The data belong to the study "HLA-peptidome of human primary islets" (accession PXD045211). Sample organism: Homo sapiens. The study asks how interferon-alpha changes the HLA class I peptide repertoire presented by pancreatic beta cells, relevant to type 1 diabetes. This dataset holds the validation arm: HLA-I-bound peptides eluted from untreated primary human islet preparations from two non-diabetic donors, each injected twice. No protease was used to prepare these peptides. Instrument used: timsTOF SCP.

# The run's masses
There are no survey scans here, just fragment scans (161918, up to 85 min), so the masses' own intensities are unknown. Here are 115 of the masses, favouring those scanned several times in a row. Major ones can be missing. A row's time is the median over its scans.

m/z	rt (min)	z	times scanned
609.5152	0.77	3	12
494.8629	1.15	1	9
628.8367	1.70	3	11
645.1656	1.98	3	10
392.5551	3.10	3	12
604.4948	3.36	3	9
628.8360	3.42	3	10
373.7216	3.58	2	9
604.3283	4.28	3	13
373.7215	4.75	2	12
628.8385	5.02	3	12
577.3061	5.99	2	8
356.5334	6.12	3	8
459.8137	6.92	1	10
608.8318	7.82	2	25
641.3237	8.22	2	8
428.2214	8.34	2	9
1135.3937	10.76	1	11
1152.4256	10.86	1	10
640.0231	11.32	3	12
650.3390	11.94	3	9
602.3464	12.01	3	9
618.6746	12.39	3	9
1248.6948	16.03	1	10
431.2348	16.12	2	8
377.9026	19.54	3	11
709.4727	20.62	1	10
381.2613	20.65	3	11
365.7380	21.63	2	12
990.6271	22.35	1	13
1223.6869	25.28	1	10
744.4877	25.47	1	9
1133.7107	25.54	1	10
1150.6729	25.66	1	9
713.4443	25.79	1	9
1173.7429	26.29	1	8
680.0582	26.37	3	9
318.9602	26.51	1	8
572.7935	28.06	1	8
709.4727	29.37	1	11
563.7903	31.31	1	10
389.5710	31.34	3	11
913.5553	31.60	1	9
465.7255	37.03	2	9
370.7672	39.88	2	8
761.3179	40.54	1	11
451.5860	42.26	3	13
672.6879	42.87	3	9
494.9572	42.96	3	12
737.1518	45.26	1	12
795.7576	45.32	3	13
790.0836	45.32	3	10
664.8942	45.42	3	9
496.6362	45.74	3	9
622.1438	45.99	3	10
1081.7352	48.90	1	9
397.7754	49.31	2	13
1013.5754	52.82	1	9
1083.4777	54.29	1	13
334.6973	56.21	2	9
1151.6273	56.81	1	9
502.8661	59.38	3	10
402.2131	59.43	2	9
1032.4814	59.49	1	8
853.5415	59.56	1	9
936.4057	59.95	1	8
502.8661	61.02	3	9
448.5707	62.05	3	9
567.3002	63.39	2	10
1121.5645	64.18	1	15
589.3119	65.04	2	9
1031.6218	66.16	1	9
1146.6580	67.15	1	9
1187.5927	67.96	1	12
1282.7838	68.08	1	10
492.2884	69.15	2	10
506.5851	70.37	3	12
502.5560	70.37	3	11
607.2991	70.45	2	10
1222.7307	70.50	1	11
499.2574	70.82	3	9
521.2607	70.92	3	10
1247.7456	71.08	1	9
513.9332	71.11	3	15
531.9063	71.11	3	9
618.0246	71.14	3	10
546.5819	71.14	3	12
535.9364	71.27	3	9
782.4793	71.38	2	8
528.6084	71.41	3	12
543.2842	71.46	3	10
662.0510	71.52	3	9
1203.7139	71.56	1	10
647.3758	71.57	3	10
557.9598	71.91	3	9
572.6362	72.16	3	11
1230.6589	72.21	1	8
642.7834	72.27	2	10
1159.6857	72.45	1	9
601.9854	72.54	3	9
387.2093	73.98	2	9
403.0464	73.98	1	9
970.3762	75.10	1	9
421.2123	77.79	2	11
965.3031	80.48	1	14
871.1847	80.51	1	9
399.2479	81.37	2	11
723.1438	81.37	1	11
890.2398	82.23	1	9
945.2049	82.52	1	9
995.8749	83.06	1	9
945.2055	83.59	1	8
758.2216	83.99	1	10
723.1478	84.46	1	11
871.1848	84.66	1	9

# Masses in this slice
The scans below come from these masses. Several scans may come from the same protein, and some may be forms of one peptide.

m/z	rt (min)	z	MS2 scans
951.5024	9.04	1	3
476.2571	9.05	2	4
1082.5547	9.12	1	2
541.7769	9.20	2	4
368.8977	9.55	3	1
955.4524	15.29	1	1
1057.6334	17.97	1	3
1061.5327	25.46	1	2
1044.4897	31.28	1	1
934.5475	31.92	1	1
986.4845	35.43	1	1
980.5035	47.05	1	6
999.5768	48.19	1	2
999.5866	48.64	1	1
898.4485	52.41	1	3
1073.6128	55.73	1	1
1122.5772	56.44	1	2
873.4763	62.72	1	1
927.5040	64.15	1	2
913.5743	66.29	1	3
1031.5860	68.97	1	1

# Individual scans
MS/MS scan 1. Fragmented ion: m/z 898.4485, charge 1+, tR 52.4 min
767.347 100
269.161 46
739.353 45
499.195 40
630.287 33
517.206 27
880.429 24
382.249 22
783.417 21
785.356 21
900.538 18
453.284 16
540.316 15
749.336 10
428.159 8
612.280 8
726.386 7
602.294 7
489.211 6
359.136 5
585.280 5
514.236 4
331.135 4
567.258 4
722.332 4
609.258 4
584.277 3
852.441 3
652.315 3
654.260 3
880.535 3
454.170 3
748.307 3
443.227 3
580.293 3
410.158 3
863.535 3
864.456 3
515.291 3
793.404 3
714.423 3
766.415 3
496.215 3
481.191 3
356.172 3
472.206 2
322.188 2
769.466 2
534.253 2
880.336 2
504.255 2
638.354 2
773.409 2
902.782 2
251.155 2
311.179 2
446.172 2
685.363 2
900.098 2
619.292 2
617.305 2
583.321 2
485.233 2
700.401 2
Peak identities:
y2 +HI: 269.161
y3 +L: 382.249
y4 +A: 453.284
y5 +S: 540.316
y6 +W: 726.386
y7 +G: 783.417
b3 +DGW: 359.136
b4 +S: 446.172
b5 +A: 517.206
b6 +L: 630.287
b7 +H: 767.347
y2-18: 251.155
b4-18: 428.159
b5-18: 499.195
b6-18: 612.280
b7-18: 749.336
a5: 489.211
a6: 602.294
a7: 739.353
prec-18: 880.429
internal ALH: 322.188
Potential peptides:
- DGWSALHI [99%]

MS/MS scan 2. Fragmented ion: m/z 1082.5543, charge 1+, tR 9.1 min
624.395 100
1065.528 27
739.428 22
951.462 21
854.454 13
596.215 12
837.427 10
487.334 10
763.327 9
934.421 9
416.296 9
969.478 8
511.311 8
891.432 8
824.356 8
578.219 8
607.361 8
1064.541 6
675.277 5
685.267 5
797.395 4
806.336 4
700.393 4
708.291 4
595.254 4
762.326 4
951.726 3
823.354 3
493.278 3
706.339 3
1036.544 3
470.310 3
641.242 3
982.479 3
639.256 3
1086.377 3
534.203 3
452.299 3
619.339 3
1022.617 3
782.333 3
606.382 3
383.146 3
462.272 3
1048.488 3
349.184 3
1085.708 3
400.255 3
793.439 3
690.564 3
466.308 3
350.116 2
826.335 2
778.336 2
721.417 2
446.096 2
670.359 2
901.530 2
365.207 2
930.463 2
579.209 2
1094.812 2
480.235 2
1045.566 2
Peak identities:
y3 +RKI: 416.296
y4 +A: 487.334
y5 +H: 624.395
y6 +D: 739.428
y7 +D: 854.454
b5: 596.215
b7 +AR: 823.354
b8 +K: 951.462
y4-17: 470.310
y5-17: 607.361
y6-18: 721.417
y7-17: 837.427
b5-18: 578.219
b7-17: 806.336
b8-17: 934.421
prec-18: 1064.541
prec-17: 1065.528
internal HAR: 365.207
internal DHAR: 480.235
Potential peptides:
- MPDDHARKI [99%]

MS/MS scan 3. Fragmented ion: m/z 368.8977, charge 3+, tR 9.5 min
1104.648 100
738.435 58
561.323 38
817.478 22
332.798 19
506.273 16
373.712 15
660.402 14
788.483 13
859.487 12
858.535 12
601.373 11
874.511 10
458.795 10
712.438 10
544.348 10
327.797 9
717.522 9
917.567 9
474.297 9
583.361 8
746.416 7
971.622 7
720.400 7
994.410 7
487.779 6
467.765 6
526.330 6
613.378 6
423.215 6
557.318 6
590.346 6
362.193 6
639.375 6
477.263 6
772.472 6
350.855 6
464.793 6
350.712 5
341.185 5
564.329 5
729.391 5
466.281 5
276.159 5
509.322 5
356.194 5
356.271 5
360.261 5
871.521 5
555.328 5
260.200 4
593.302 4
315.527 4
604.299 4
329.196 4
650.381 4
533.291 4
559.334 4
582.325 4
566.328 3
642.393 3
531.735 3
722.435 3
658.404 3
Peak identities:
y2 +LK: 260.200
y4 +DV: 474.297
y5 +S: 561.323
y6 +V: 660.402
y7 +K: 788.483
y8(2+) +K: 458.795
y9(2+) +T: 509.322
b5: 544.348
b7 +SD: 746.416
b7(2+): 373.712
y6-18: 642.393
b5-18: 526.330
b6-18: 613.378
b7-17: 729.391
internal KKV: 356.271
Potential peptides:
- STKKVSDVLK [99%]

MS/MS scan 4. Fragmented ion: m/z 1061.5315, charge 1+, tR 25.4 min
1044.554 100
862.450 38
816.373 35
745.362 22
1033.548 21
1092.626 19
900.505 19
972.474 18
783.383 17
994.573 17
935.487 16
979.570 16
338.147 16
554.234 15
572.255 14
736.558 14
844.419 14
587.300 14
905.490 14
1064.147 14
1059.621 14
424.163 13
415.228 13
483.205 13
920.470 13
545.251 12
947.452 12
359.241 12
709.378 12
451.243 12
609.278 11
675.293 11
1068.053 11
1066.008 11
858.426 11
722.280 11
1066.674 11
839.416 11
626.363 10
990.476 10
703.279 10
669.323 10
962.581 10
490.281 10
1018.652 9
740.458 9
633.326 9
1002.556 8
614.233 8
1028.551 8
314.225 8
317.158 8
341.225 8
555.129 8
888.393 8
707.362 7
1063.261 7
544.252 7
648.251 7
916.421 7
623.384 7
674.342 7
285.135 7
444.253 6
Peak identities:
y3 +IRA: 359.241
y4 +M: 490.281
y8: 990.476
b3 +AEH: 338.147
b7: 816.373
b8 +R: 972.474
y3-18: 341.225
y6-17: 707.362
y7-17: 844.419
b5-18: 554.234
Potential peptides:
- AEHFSMIRA [99%]

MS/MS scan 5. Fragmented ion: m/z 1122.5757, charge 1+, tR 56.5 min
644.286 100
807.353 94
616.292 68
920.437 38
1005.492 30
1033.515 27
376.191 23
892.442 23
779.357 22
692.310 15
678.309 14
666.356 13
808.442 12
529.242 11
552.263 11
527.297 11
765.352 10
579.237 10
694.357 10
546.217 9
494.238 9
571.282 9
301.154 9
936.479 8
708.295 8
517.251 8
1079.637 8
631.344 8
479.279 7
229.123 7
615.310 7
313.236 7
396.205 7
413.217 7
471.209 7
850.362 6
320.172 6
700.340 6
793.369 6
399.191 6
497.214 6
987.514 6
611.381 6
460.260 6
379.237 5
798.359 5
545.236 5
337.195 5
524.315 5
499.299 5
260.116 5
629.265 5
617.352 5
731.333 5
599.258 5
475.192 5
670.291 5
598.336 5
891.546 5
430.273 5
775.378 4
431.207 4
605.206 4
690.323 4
Peak identities:
y4: 479.279
b2 +VE: 229.123
b3 +F: 376.191
b5 +MH: 644.286
b6 +Y: 807.353
b7 +I: 920.437
b8 +I: 1033.515
y8-18: 1005.492
a5: 616.292
a6: 779.357
a7: 892.442
internal HYII: 527.297
internal FMHY: 579.237
Potential peptides:
- VEFMHYIIA [99%]

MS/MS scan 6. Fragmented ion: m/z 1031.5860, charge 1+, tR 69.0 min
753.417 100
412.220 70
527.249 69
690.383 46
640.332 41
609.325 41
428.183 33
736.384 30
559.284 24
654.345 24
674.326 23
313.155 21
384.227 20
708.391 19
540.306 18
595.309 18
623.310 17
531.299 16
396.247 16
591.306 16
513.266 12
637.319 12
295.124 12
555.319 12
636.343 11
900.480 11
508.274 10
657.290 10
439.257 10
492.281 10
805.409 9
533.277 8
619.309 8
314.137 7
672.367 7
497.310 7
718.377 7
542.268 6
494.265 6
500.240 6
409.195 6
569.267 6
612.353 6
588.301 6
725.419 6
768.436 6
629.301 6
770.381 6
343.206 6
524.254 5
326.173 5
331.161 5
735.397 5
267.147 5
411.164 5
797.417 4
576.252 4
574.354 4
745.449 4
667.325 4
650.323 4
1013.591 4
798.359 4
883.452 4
Peak identities:
y4: 492.281
y6 +PT: 690.383
y7 +D: 805.409
b4: 439.257
b5 +T: 540.306
b6 +N: 654.345
b7 +V: 753.417
b8 +F: 900.480
y6-18: 672.367
b6-18: 636.343
b6-17: 637.319
b7-18: 735.397
b7-17: 736.384
b8-17: 883.452
a7: 725.419
internal PTN: 313.155
internal DPT: 314.137
internal LDP: 326.173
internal PTNV: 412.220
internal DPTN: 428.183
internal PTNVF: 559.284
Potential peptides:
- LLDPTNVFI [99%]

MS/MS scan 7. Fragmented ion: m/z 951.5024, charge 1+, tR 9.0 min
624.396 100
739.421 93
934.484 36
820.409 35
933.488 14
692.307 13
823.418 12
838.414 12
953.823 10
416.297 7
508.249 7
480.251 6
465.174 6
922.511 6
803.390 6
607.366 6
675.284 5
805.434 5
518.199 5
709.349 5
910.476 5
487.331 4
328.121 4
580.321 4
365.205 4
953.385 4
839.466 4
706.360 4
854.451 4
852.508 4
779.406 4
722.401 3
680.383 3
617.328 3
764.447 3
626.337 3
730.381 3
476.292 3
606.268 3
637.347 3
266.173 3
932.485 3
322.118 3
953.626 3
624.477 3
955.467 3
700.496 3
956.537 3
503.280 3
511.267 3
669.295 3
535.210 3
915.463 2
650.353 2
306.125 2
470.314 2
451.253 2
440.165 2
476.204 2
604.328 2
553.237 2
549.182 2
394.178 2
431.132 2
Relative to scan 2, the neutral mass is about 131.05 Da lighter. The peaks in common include scan 2's y3, y4, y5, y6 and y7. Shifted by that mass: that scan's b5 to 465.174 (b4 here), b7 to 692.307 (b6 here), b8 to 820.409 (b7 here).
Peak identities:
y3 +RKI: 416.297
y4 +A: 487.331
y5 +H: 624.396
y6 +D: 739.421
y7 +D: 854.451
b3 +PDD: 328.121
b4 +H: 465.174
b6 +AR: 692.307
b7 +K: 820.409
y4-17: 470.314
y5-17: 607.366
y6-17: 722.401
b5-18: 518.199
b6-17: 675.284
b7-17: 803.390
prec-18: 933.488
prec-17: 934.484
internal HAR: 365.205
Potential peptides:
- PDDHARKI [99%]

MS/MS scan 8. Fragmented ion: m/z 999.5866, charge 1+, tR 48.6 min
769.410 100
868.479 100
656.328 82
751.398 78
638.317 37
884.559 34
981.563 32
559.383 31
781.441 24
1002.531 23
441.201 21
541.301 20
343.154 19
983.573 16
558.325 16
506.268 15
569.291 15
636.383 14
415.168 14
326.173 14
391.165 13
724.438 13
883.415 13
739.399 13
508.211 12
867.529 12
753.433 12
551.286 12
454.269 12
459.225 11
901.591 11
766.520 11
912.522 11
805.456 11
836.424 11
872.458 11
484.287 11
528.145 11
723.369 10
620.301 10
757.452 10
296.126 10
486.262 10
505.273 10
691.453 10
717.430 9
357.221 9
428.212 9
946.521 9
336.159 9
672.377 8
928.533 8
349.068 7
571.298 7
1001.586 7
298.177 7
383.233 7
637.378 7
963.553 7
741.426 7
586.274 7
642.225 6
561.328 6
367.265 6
Peak identities:
y5: 559.383
y8 +PLD: 884.559
b3 +DPL: 326.173
b4 +D: 441.201
b5 +K: 569.291
b6 +S: 656.328
b7 +I: 769.410
b8 +V: 868.479
y8-17: 867.529
b5-18: 551.286
b6-18: 638.317
b7-18: 751.398
a3: 298.177
a5: 541.301
a7: 741.426
prec-18: 981.563
internal PLDK: 454.269
Potential peptides:
- DPLDKSIVI [99%]

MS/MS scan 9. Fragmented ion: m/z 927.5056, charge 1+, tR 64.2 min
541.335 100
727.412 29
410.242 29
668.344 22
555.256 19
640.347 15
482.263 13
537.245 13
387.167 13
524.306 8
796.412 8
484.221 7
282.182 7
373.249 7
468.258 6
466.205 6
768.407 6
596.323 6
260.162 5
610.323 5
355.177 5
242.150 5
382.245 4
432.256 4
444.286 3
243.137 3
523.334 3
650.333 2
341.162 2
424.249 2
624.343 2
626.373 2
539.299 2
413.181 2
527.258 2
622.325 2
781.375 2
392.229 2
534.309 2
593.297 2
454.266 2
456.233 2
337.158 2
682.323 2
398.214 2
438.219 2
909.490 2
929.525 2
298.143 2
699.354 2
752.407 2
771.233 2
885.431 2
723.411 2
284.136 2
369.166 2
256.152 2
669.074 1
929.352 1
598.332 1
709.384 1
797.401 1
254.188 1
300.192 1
Peak identities:
y2 +QI: 260.162
y3 +L: 373.249
y4 +A: 444.286
y5 +P: 541.335
y6 +W: 727.412
b3 +EAW: 387.167
b4 +P: 484.221
b5 +A: 555.256
b6 +L: 668.344
b7 +Q: 796.412
y2-18: 242.150
y5-17: 524.306
b4-18: 466.205
b5-18: 537.245
b6-18: 650.333
a4: 456.233
a5: 527.258
a6: 640.347
a7: 768.407
prec-18: 909.490
internal PAL: 282.182
internal WP: 284.136
internal AWP: 355.177
internal PALQ: 410.242
internal WPAL: 468.258
Potential peptides:
- EAWPALQI [99%]

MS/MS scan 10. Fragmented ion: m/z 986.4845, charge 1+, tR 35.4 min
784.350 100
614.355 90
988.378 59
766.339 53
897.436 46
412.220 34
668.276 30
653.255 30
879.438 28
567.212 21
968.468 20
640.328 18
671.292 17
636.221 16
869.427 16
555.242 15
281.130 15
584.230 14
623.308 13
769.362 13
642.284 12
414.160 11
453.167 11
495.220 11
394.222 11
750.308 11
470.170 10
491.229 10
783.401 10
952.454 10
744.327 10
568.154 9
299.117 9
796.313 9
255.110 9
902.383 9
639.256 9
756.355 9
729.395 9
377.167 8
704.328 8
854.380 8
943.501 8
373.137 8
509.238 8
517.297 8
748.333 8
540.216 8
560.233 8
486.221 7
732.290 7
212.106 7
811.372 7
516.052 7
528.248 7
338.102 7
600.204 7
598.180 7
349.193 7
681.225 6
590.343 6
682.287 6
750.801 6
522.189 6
Peak identities:
y5: 517.297
y6 +P: 614.355
y7 +D: 729.395
b3 +QED: 373.137
b5 +PN: 584.230
b7 +SI: 784.350
b8 +I: 897.436
b4-17: 453.167
b5-17: 567.212
b6-18: 653.255
b7-18: 766.339
b8-18: 879.438
a7: 756.355
prec-18: 968.468
internal PN: 212.106
internal PNSI: 412.220
internal DPNS: 414.160
Potential peptides:
- QEDPNSIIA [99%]

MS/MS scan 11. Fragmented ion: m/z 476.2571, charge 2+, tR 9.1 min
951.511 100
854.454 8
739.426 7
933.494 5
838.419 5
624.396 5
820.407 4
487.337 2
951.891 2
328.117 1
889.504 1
The same neutral mass as scan 7, in a different charge state and at about the same time. Shared peaks include scan 7's b3, b7, y4, y5, y6 and y7.
Peak identities:
y4: 487.337
y5 +H: 624.396
y6 +D: 739.426
y7 +D: 854.454
b3 +PDD: 328.117
b7: 820.407
prec: 951.511
Potential peptides:
- PDDHARKI [99%]

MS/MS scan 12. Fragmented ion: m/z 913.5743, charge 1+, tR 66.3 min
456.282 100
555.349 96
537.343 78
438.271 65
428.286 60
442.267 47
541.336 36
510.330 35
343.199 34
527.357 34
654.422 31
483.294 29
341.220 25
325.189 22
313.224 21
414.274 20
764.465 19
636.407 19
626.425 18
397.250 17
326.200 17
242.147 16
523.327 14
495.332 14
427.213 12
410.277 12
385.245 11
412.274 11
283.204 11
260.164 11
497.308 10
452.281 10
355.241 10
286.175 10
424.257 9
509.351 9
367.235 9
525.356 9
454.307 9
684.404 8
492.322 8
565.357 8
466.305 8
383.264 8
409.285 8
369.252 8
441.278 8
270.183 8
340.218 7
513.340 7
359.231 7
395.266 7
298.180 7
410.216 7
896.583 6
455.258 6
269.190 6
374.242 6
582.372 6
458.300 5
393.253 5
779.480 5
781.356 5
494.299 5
Peak identities:
y2 +QL: 260.164
y3 +V: 359.231
y4 +V: 458.300
b3 +TLA: 286.175
b4 +G: 343.199
b5 +L: 456.282
b6 +V: 555.349
b7 +V: 654.422
y2-18: 242.147
y3-18: 341.220
y4-17: 441.278
b4-18: 325.189
b5-18: 438.271
b6-18: 537.343
b7-18: 636.407
b8-18: 764.465
a5: 428.286
a6: 527.357
a7: 626.425
internal GLV: 270.183
internal LAGL: 355.241
internal GLVV: 369.252
Potential peptides:
- TLAGLVVQL [99%]

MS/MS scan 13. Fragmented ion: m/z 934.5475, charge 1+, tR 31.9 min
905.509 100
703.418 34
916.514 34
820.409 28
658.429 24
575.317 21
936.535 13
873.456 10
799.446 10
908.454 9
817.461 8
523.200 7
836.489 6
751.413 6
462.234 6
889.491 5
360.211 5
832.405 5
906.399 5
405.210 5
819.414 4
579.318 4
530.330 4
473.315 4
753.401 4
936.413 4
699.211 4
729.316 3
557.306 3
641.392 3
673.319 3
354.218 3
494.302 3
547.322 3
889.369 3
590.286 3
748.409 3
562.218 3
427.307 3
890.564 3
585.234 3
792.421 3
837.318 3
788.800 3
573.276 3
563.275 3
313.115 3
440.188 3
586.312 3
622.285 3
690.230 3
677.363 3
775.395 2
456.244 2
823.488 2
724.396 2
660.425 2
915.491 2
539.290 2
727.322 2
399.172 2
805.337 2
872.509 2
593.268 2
Peak identities:
y4: 473.315
y5 +G: 530.330
y6 +K: 658.429
b3 +FEK: 405.210
b4 +G: 462.234
b5 +L: 575.317
b6 +K: 703.418
b7 +N: 817.461
y6-17: 641.392
b5-18: 557.306
b7-18: 799.446
a5: 547.322
prec-18: 916.514
internal KGLK: 427.307
Potential peptides:
- FEKGLKNV [99%]

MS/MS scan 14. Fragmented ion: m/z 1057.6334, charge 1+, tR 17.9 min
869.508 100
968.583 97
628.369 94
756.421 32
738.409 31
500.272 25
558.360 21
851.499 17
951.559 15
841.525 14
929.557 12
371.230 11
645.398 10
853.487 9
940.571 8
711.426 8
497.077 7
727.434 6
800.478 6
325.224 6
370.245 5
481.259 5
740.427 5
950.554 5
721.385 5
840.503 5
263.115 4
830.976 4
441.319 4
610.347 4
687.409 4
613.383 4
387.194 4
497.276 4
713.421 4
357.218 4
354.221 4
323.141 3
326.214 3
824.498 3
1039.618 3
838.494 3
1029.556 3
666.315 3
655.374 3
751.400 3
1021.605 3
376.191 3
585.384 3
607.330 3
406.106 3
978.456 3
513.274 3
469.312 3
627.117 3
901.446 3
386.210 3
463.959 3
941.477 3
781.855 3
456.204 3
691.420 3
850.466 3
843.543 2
Peak identities:
y5: 558.360
y6 +E: 687.409
y7 +L: 800.478
b3 +KEL: 371.230
b4 +E: 500.272
b5 +K: 628.369
b6 +Q: 756.421
b7 +L: 869.508
b8 +V: 968.583
b5-18: 610.347
b6-18: 738.409
b7-18: 851.499
b8-18: 950.554
b8-17: 951.559
a7: 841.525
prec-18: 1039.618
internal KQL: 370.245
internal EKQ: 386.210
internal KQLV: 469.312
Potential peptides:
- KELEKQLVA [99%]

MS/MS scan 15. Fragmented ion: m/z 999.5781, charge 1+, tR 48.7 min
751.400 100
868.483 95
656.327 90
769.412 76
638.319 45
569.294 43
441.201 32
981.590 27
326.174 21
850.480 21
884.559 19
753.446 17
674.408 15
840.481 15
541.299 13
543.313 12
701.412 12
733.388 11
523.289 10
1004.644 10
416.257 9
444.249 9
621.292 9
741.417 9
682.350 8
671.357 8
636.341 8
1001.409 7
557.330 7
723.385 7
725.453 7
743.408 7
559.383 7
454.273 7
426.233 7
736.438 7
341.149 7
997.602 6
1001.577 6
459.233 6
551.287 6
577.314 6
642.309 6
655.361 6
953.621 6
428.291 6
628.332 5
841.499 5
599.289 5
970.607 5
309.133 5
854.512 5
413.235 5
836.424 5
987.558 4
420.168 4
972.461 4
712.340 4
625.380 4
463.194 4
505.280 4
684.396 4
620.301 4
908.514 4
Same precursor as scan 8 and at about the same time. Recurring here: scan 8's b3, b4, b5, b6, b7, b8, y5 and y8.
Peak identities:
y5: 559.383
y6 +D: 674.408
y8 +PL: 884.559
b3 +DPL: 326.174
b4 +D: 441.201
b5 +K: 569.294
b6 +S: 656.327
b7 +I: 769.412
b8 +V: 868.483
b5-18: 551.287
b6-18: 638.319
b7-18: 751.400
b8-18: 850.480
a5: 541.299
a6: 628.332
a7: 741.417
a8: 840.481
internal KSIV: 428.291
internal LDKS: 444.249
internal PLDK: 454.273
Potential peptides:
- DPLDKSIVI [99%]

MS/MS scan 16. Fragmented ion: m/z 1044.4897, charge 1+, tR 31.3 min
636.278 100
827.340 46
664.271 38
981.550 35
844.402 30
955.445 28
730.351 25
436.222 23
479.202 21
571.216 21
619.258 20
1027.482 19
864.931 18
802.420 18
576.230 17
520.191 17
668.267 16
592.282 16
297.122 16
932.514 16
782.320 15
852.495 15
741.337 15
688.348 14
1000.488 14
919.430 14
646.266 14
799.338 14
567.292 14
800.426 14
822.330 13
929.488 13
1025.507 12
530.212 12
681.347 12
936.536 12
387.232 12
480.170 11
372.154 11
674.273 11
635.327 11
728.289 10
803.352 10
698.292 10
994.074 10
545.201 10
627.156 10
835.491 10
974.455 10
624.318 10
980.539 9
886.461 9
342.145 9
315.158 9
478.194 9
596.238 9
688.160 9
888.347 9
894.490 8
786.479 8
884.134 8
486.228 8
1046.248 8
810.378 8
Peak identities:
y4: 567.292
y5 +G: 624.318
y6 +G: 681.347
y7 +Y: 844.402
b5: 478.194
b6 +W: 664.271
b7 +Y: 827.340
b8 +K: 955.445
b6-18: 646.266
a6: 636.278
a7: 799.338
prec-17: 1027.482
Potential peptides:
- AEYGGWYKA [99%]

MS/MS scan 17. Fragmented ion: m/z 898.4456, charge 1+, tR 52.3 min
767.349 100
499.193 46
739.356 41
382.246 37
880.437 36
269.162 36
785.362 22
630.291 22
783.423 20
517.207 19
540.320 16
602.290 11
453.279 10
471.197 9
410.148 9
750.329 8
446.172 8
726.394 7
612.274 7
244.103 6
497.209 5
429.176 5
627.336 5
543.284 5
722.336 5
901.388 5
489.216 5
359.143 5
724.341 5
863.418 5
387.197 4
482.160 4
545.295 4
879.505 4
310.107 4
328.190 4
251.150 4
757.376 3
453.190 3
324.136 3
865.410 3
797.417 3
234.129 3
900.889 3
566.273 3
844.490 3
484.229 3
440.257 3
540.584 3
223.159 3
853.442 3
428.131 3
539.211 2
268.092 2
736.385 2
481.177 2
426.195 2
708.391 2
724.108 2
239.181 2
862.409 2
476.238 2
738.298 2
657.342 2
The same precursor as scan 1 and at about the same time. Shared peaks include that scan's b6, b7, y2, y3, y4, y5, y6 and y7.
Peak identities:
y2 +HI: 269.162
y3 +L: 382.246
y4 +A: 453.279
y5 +S: 540.320
y6 +W: 726.394
y7 +G: 783.423
b3 +DGW: 359.143
b4 +S: 446.172
b5 +A: 517.207
b6 +L: 630.291
b7 +H: 767.349
y2-18: 251.150
y6-18: 708.391
b5-18: 499.193
b6-18: 612.274
a5: 489.216
a6: 602.290
a7: 739.356
prec-18: 880.437
Potential peptides:
- DGWSALHI [99%]

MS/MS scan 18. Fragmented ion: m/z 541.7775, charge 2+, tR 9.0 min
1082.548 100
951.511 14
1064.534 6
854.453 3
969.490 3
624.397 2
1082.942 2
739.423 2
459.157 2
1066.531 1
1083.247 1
The same neutral mass as scan 2, in a different charge state and at about the same time. The peaks in common include that scan's y5, y6 and y7.
Peak identities:
y5: 624.397
y6 +D: 739.423
y7 +D: 854.453
y8 +P: 951.511
b4: 459.157
prec: 1082.548
Potential peptides:
- MPDDHARKI [99%]

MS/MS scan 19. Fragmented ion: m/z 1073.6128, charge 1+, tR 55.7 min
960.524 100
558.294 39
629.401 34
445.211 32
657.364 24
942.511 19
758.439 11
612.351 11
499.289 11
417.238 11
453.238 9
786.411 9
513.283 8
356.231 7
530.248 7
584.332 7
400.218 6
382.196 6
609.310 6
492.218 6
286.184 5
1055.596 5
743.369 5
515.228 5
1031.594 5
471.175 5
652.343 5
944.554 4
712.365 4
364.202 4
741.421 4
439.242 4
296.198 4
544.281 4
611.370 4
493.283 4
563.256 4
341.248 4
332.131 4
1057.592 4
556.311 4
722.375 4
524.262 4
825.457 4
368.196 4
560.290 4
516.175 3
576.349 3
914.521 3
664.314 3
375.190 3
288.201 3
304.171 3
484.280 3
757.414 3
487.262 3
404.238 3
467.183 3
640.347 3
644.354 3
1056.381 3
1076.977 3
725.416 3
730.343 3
Peak identities:
y2 +RL: 288.201
y3 +E: 417.238
y5 +LV: 629.401
y6 +E: 758.439
b4: 445.211
b5 +L: 558.294
b6 +V: 657.364
b7 +E: 786.411
b8 +R: 942.511
y4-17: 499.289
y5-18: 611.370
y6-17: 741.421
a8: 914.521
prec-18: 1055.596
internal MIEL: 487.262
Potential peptides:
- AMIELVERL [98%]

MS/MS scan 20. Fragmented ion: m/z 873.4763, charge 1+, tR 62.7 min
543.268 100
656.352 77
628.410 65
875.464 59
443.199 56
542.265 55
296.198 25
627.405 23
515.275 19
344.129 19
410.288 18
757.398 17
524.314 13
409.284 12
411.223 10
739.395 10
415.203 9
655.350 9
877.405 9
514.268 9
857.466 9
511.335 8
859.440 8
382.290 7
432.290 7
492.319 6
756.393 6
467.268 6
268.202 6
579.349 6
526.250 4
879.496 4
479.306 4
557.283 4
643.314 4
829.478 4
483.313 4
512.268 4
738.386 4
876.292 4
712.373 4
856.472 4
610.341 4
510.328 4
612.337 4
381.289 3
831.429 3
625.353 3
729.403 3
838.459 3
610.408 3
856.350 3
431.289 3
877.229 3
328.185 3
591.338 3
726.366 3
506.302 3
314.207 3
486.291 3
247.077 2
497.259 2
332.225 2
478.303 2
Peak identities:
y3 +ITV: 332.225
y4 +V: 431.289
y6 +PV: 627.405
b2 +DM: 247.077
b3 +P: 344.129
b4 +V: 443.199
b5 +V: 542.265
b6 +I: 655.350
b7 +T: 756.393
y3-18: 314.207
b7-18: 738.386
a4: 415.203
a5: 514.268
internal PVV: 296.198
internal PVVI: 409.284
internal PVVIT: 510.328
Potential peptides:
- DMPVVITV [99%]

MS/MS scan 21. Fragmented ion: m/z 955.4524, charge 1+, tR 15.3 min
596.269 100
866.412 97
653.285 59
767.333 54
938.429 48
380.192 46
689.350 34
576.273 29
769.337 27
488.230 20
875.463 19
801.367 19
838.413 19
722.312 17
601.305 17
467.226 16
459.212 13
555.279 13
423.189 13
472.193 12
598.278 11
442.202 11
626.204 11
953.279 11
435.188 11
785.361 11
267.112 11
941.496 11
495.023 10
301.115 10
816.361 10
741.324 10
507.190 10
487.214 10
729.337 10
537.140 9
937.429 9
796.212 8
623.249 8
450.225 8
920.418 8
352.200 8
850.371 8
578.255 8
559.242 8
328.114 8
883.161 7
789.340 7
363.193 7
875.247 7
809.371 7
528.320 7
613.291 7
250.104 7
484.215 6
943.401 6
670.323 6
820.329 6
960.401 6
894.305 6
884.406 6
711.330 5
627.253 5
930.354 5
Peak identities:
y6: 576.273
y7 +I: 689.350
b2 +HE: 267.112
b3 +I: 380.192
b4 +S: 467.226
b5 +E: 596.269
b6 +G: 653.285
b7 +N: 767.333
b8 +V: 866.412
y5-17: 472.193
y6-17: 559.242
y8-17: 801.367
b5-18: 578.255
a3: 352.200
a8: 838.413
prec-18: 937.429
prec-17: 938.429
internal EGN: 301.115
internal EISE: 459.212
Potential peptides:
- HEISEGNVA [99%]

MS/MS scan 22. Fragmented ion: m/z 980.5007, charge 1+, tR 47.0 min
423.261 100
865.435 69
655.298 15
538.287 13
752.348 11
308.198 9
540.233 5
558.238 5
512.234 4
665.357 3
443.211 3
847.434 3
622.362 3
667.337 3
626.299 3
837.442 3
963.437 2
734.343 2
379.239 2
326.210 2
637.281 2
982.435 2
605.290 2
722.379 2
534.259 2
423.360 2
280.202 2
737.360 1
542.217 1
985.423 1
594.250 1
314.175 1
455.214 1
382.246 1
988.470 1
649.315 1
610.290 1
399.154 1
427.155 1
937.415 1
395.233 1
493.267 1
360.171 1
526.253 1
Peak identities:
y3 +PIP: 326.210
y4 +P: 423.261
y5 +D: 538.287
y6 +E: 667.337
b3 +AEI: 314.175
b4 +E: 443.211
b5 +D: 558.238
b6 +P: 655.298
b7 +P: 752.348
b8 +I: 865.435
y3-18: 308.198
y6-18: 649.315
b5-18: 540.233
b6-18: 637.281
b7-18: 734.343
b8-18: 847.434
a8: 837.442
internal IEDP: 455.214
Potential peptides:
- AEIEDPPIP [99%]

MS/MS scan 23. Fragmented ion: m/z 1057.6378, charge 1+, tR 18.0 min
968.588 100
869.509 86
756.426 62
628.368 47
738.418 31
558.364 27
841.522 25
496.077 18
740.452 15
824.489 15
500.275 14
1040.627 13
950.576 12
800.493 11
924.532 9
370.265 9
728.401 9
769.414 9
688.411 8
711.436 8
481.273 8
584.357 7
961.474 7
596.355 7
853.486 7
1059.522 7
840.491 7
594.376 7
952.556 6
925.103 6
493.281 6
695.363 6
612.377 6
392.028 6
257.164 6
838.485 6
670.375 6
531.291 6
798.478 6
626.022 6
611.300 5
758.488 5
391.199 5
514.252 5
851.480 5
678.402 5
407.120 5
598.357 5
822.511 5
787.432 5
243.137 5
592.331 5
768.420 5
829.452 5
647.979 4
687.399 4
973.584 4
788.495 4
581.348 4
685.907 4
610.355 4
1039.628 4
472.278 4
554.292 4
Same precursor as scan 14 and at about the same time. Recurring here: scan 14's b4, b5, b6, b7, b8, y5, y6 and y7.
Peak identities:
y5: 558.364
y6 +E: 687.399
y7 +L: 800.493
b4: 500.275
b5 +K: 628.368
b6 +Q: 756.426
b7 +L: 869.509
b8 +V: 968.588
y6-17: 670.375
b5-18: 610.355
b6-18: 738.418
b8-18: 950.576
a4: 472.278
a7: 841.522
prec-18: 1039.628
internal EL: 243.137
internal KQ: 257.164
Potential peptides:
- KELEKQLVA [99%]

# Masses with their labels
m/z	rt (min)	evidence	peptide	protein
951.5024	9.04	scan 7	PDDHARKI	TTC17
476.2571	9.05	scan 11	PDDHARKI	TTC17
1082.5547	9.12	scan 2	MPDDHARKI	TTC17
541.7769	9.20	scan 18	MPDDHARKI	TTC17
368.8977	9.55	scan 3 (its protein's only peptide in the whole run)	STKKVSDVLK	DGKA (rests on one peptide)
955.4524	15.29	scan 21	HEISEGNVA	SMARCC1
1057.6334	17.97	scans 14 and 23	KELEKQLVA	TTC17
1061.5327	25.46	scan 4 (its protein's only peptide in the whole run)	AEHFSMIRA	MEX3C (or a close relative) (rests on one peptide)
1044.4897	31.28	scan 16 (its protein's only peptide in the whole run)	AEYGGWYKA	KLC4 (rests on one peptide)
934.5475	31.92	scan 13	FEKGLKNV	FBXL5
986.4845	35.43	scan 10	QEDPNSIIA	NNT
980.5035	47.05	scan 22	AEIEDPPIP	SMARCC1
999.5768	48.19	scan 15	DPLDKSIVI	EFTUD2
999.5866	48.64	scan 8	DPLDKSIVI	EFTUD2
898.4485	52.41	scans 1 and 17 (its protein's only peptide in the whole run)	DGWSALHI	NRARP (rests on one peptide)
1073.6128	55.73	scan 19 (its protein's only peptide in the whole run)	AMIELVERL	TRIM44 (rests on one peptide)
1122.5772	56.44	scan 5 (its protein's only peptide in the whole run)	VEFMHYIIA	PES1 (rests on one peptide)
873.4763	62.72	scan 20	DMPVVITV	NNT
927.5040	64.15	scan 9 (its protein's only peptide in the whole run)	EAWPALQI	TSR2 (rests on one peptide)
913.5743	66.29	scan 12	TLAGLVVQL	SMARCC1
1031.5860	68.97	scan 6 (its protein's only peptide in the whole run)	LLDPTNVFI	SFXN4 (rests on one peptide)

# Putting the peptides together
- Scans 2, 7, 11, 14, 18 and 23: 3 peptides of Tetratricopeptide repeat protein 17 (TTC17, Q96AE7). These scans cover residues 80-88 and 580-588 of its 1141 residues.
- Scans 10 and 20: 2 peptides of NAD(P) transhydrogenase, mitochondrial (NNT, Q13423). These scans cover residues 830-837 and 1017-1025 of its 1086 residues.
- Scans 12, 21 and 22: 3 peptides of SWI/SNF complex subunit SMARCC1 (SMARCC1, Q92922). These scans cover residues 76-84, 251-259 and 859-867 of its 1105 residues.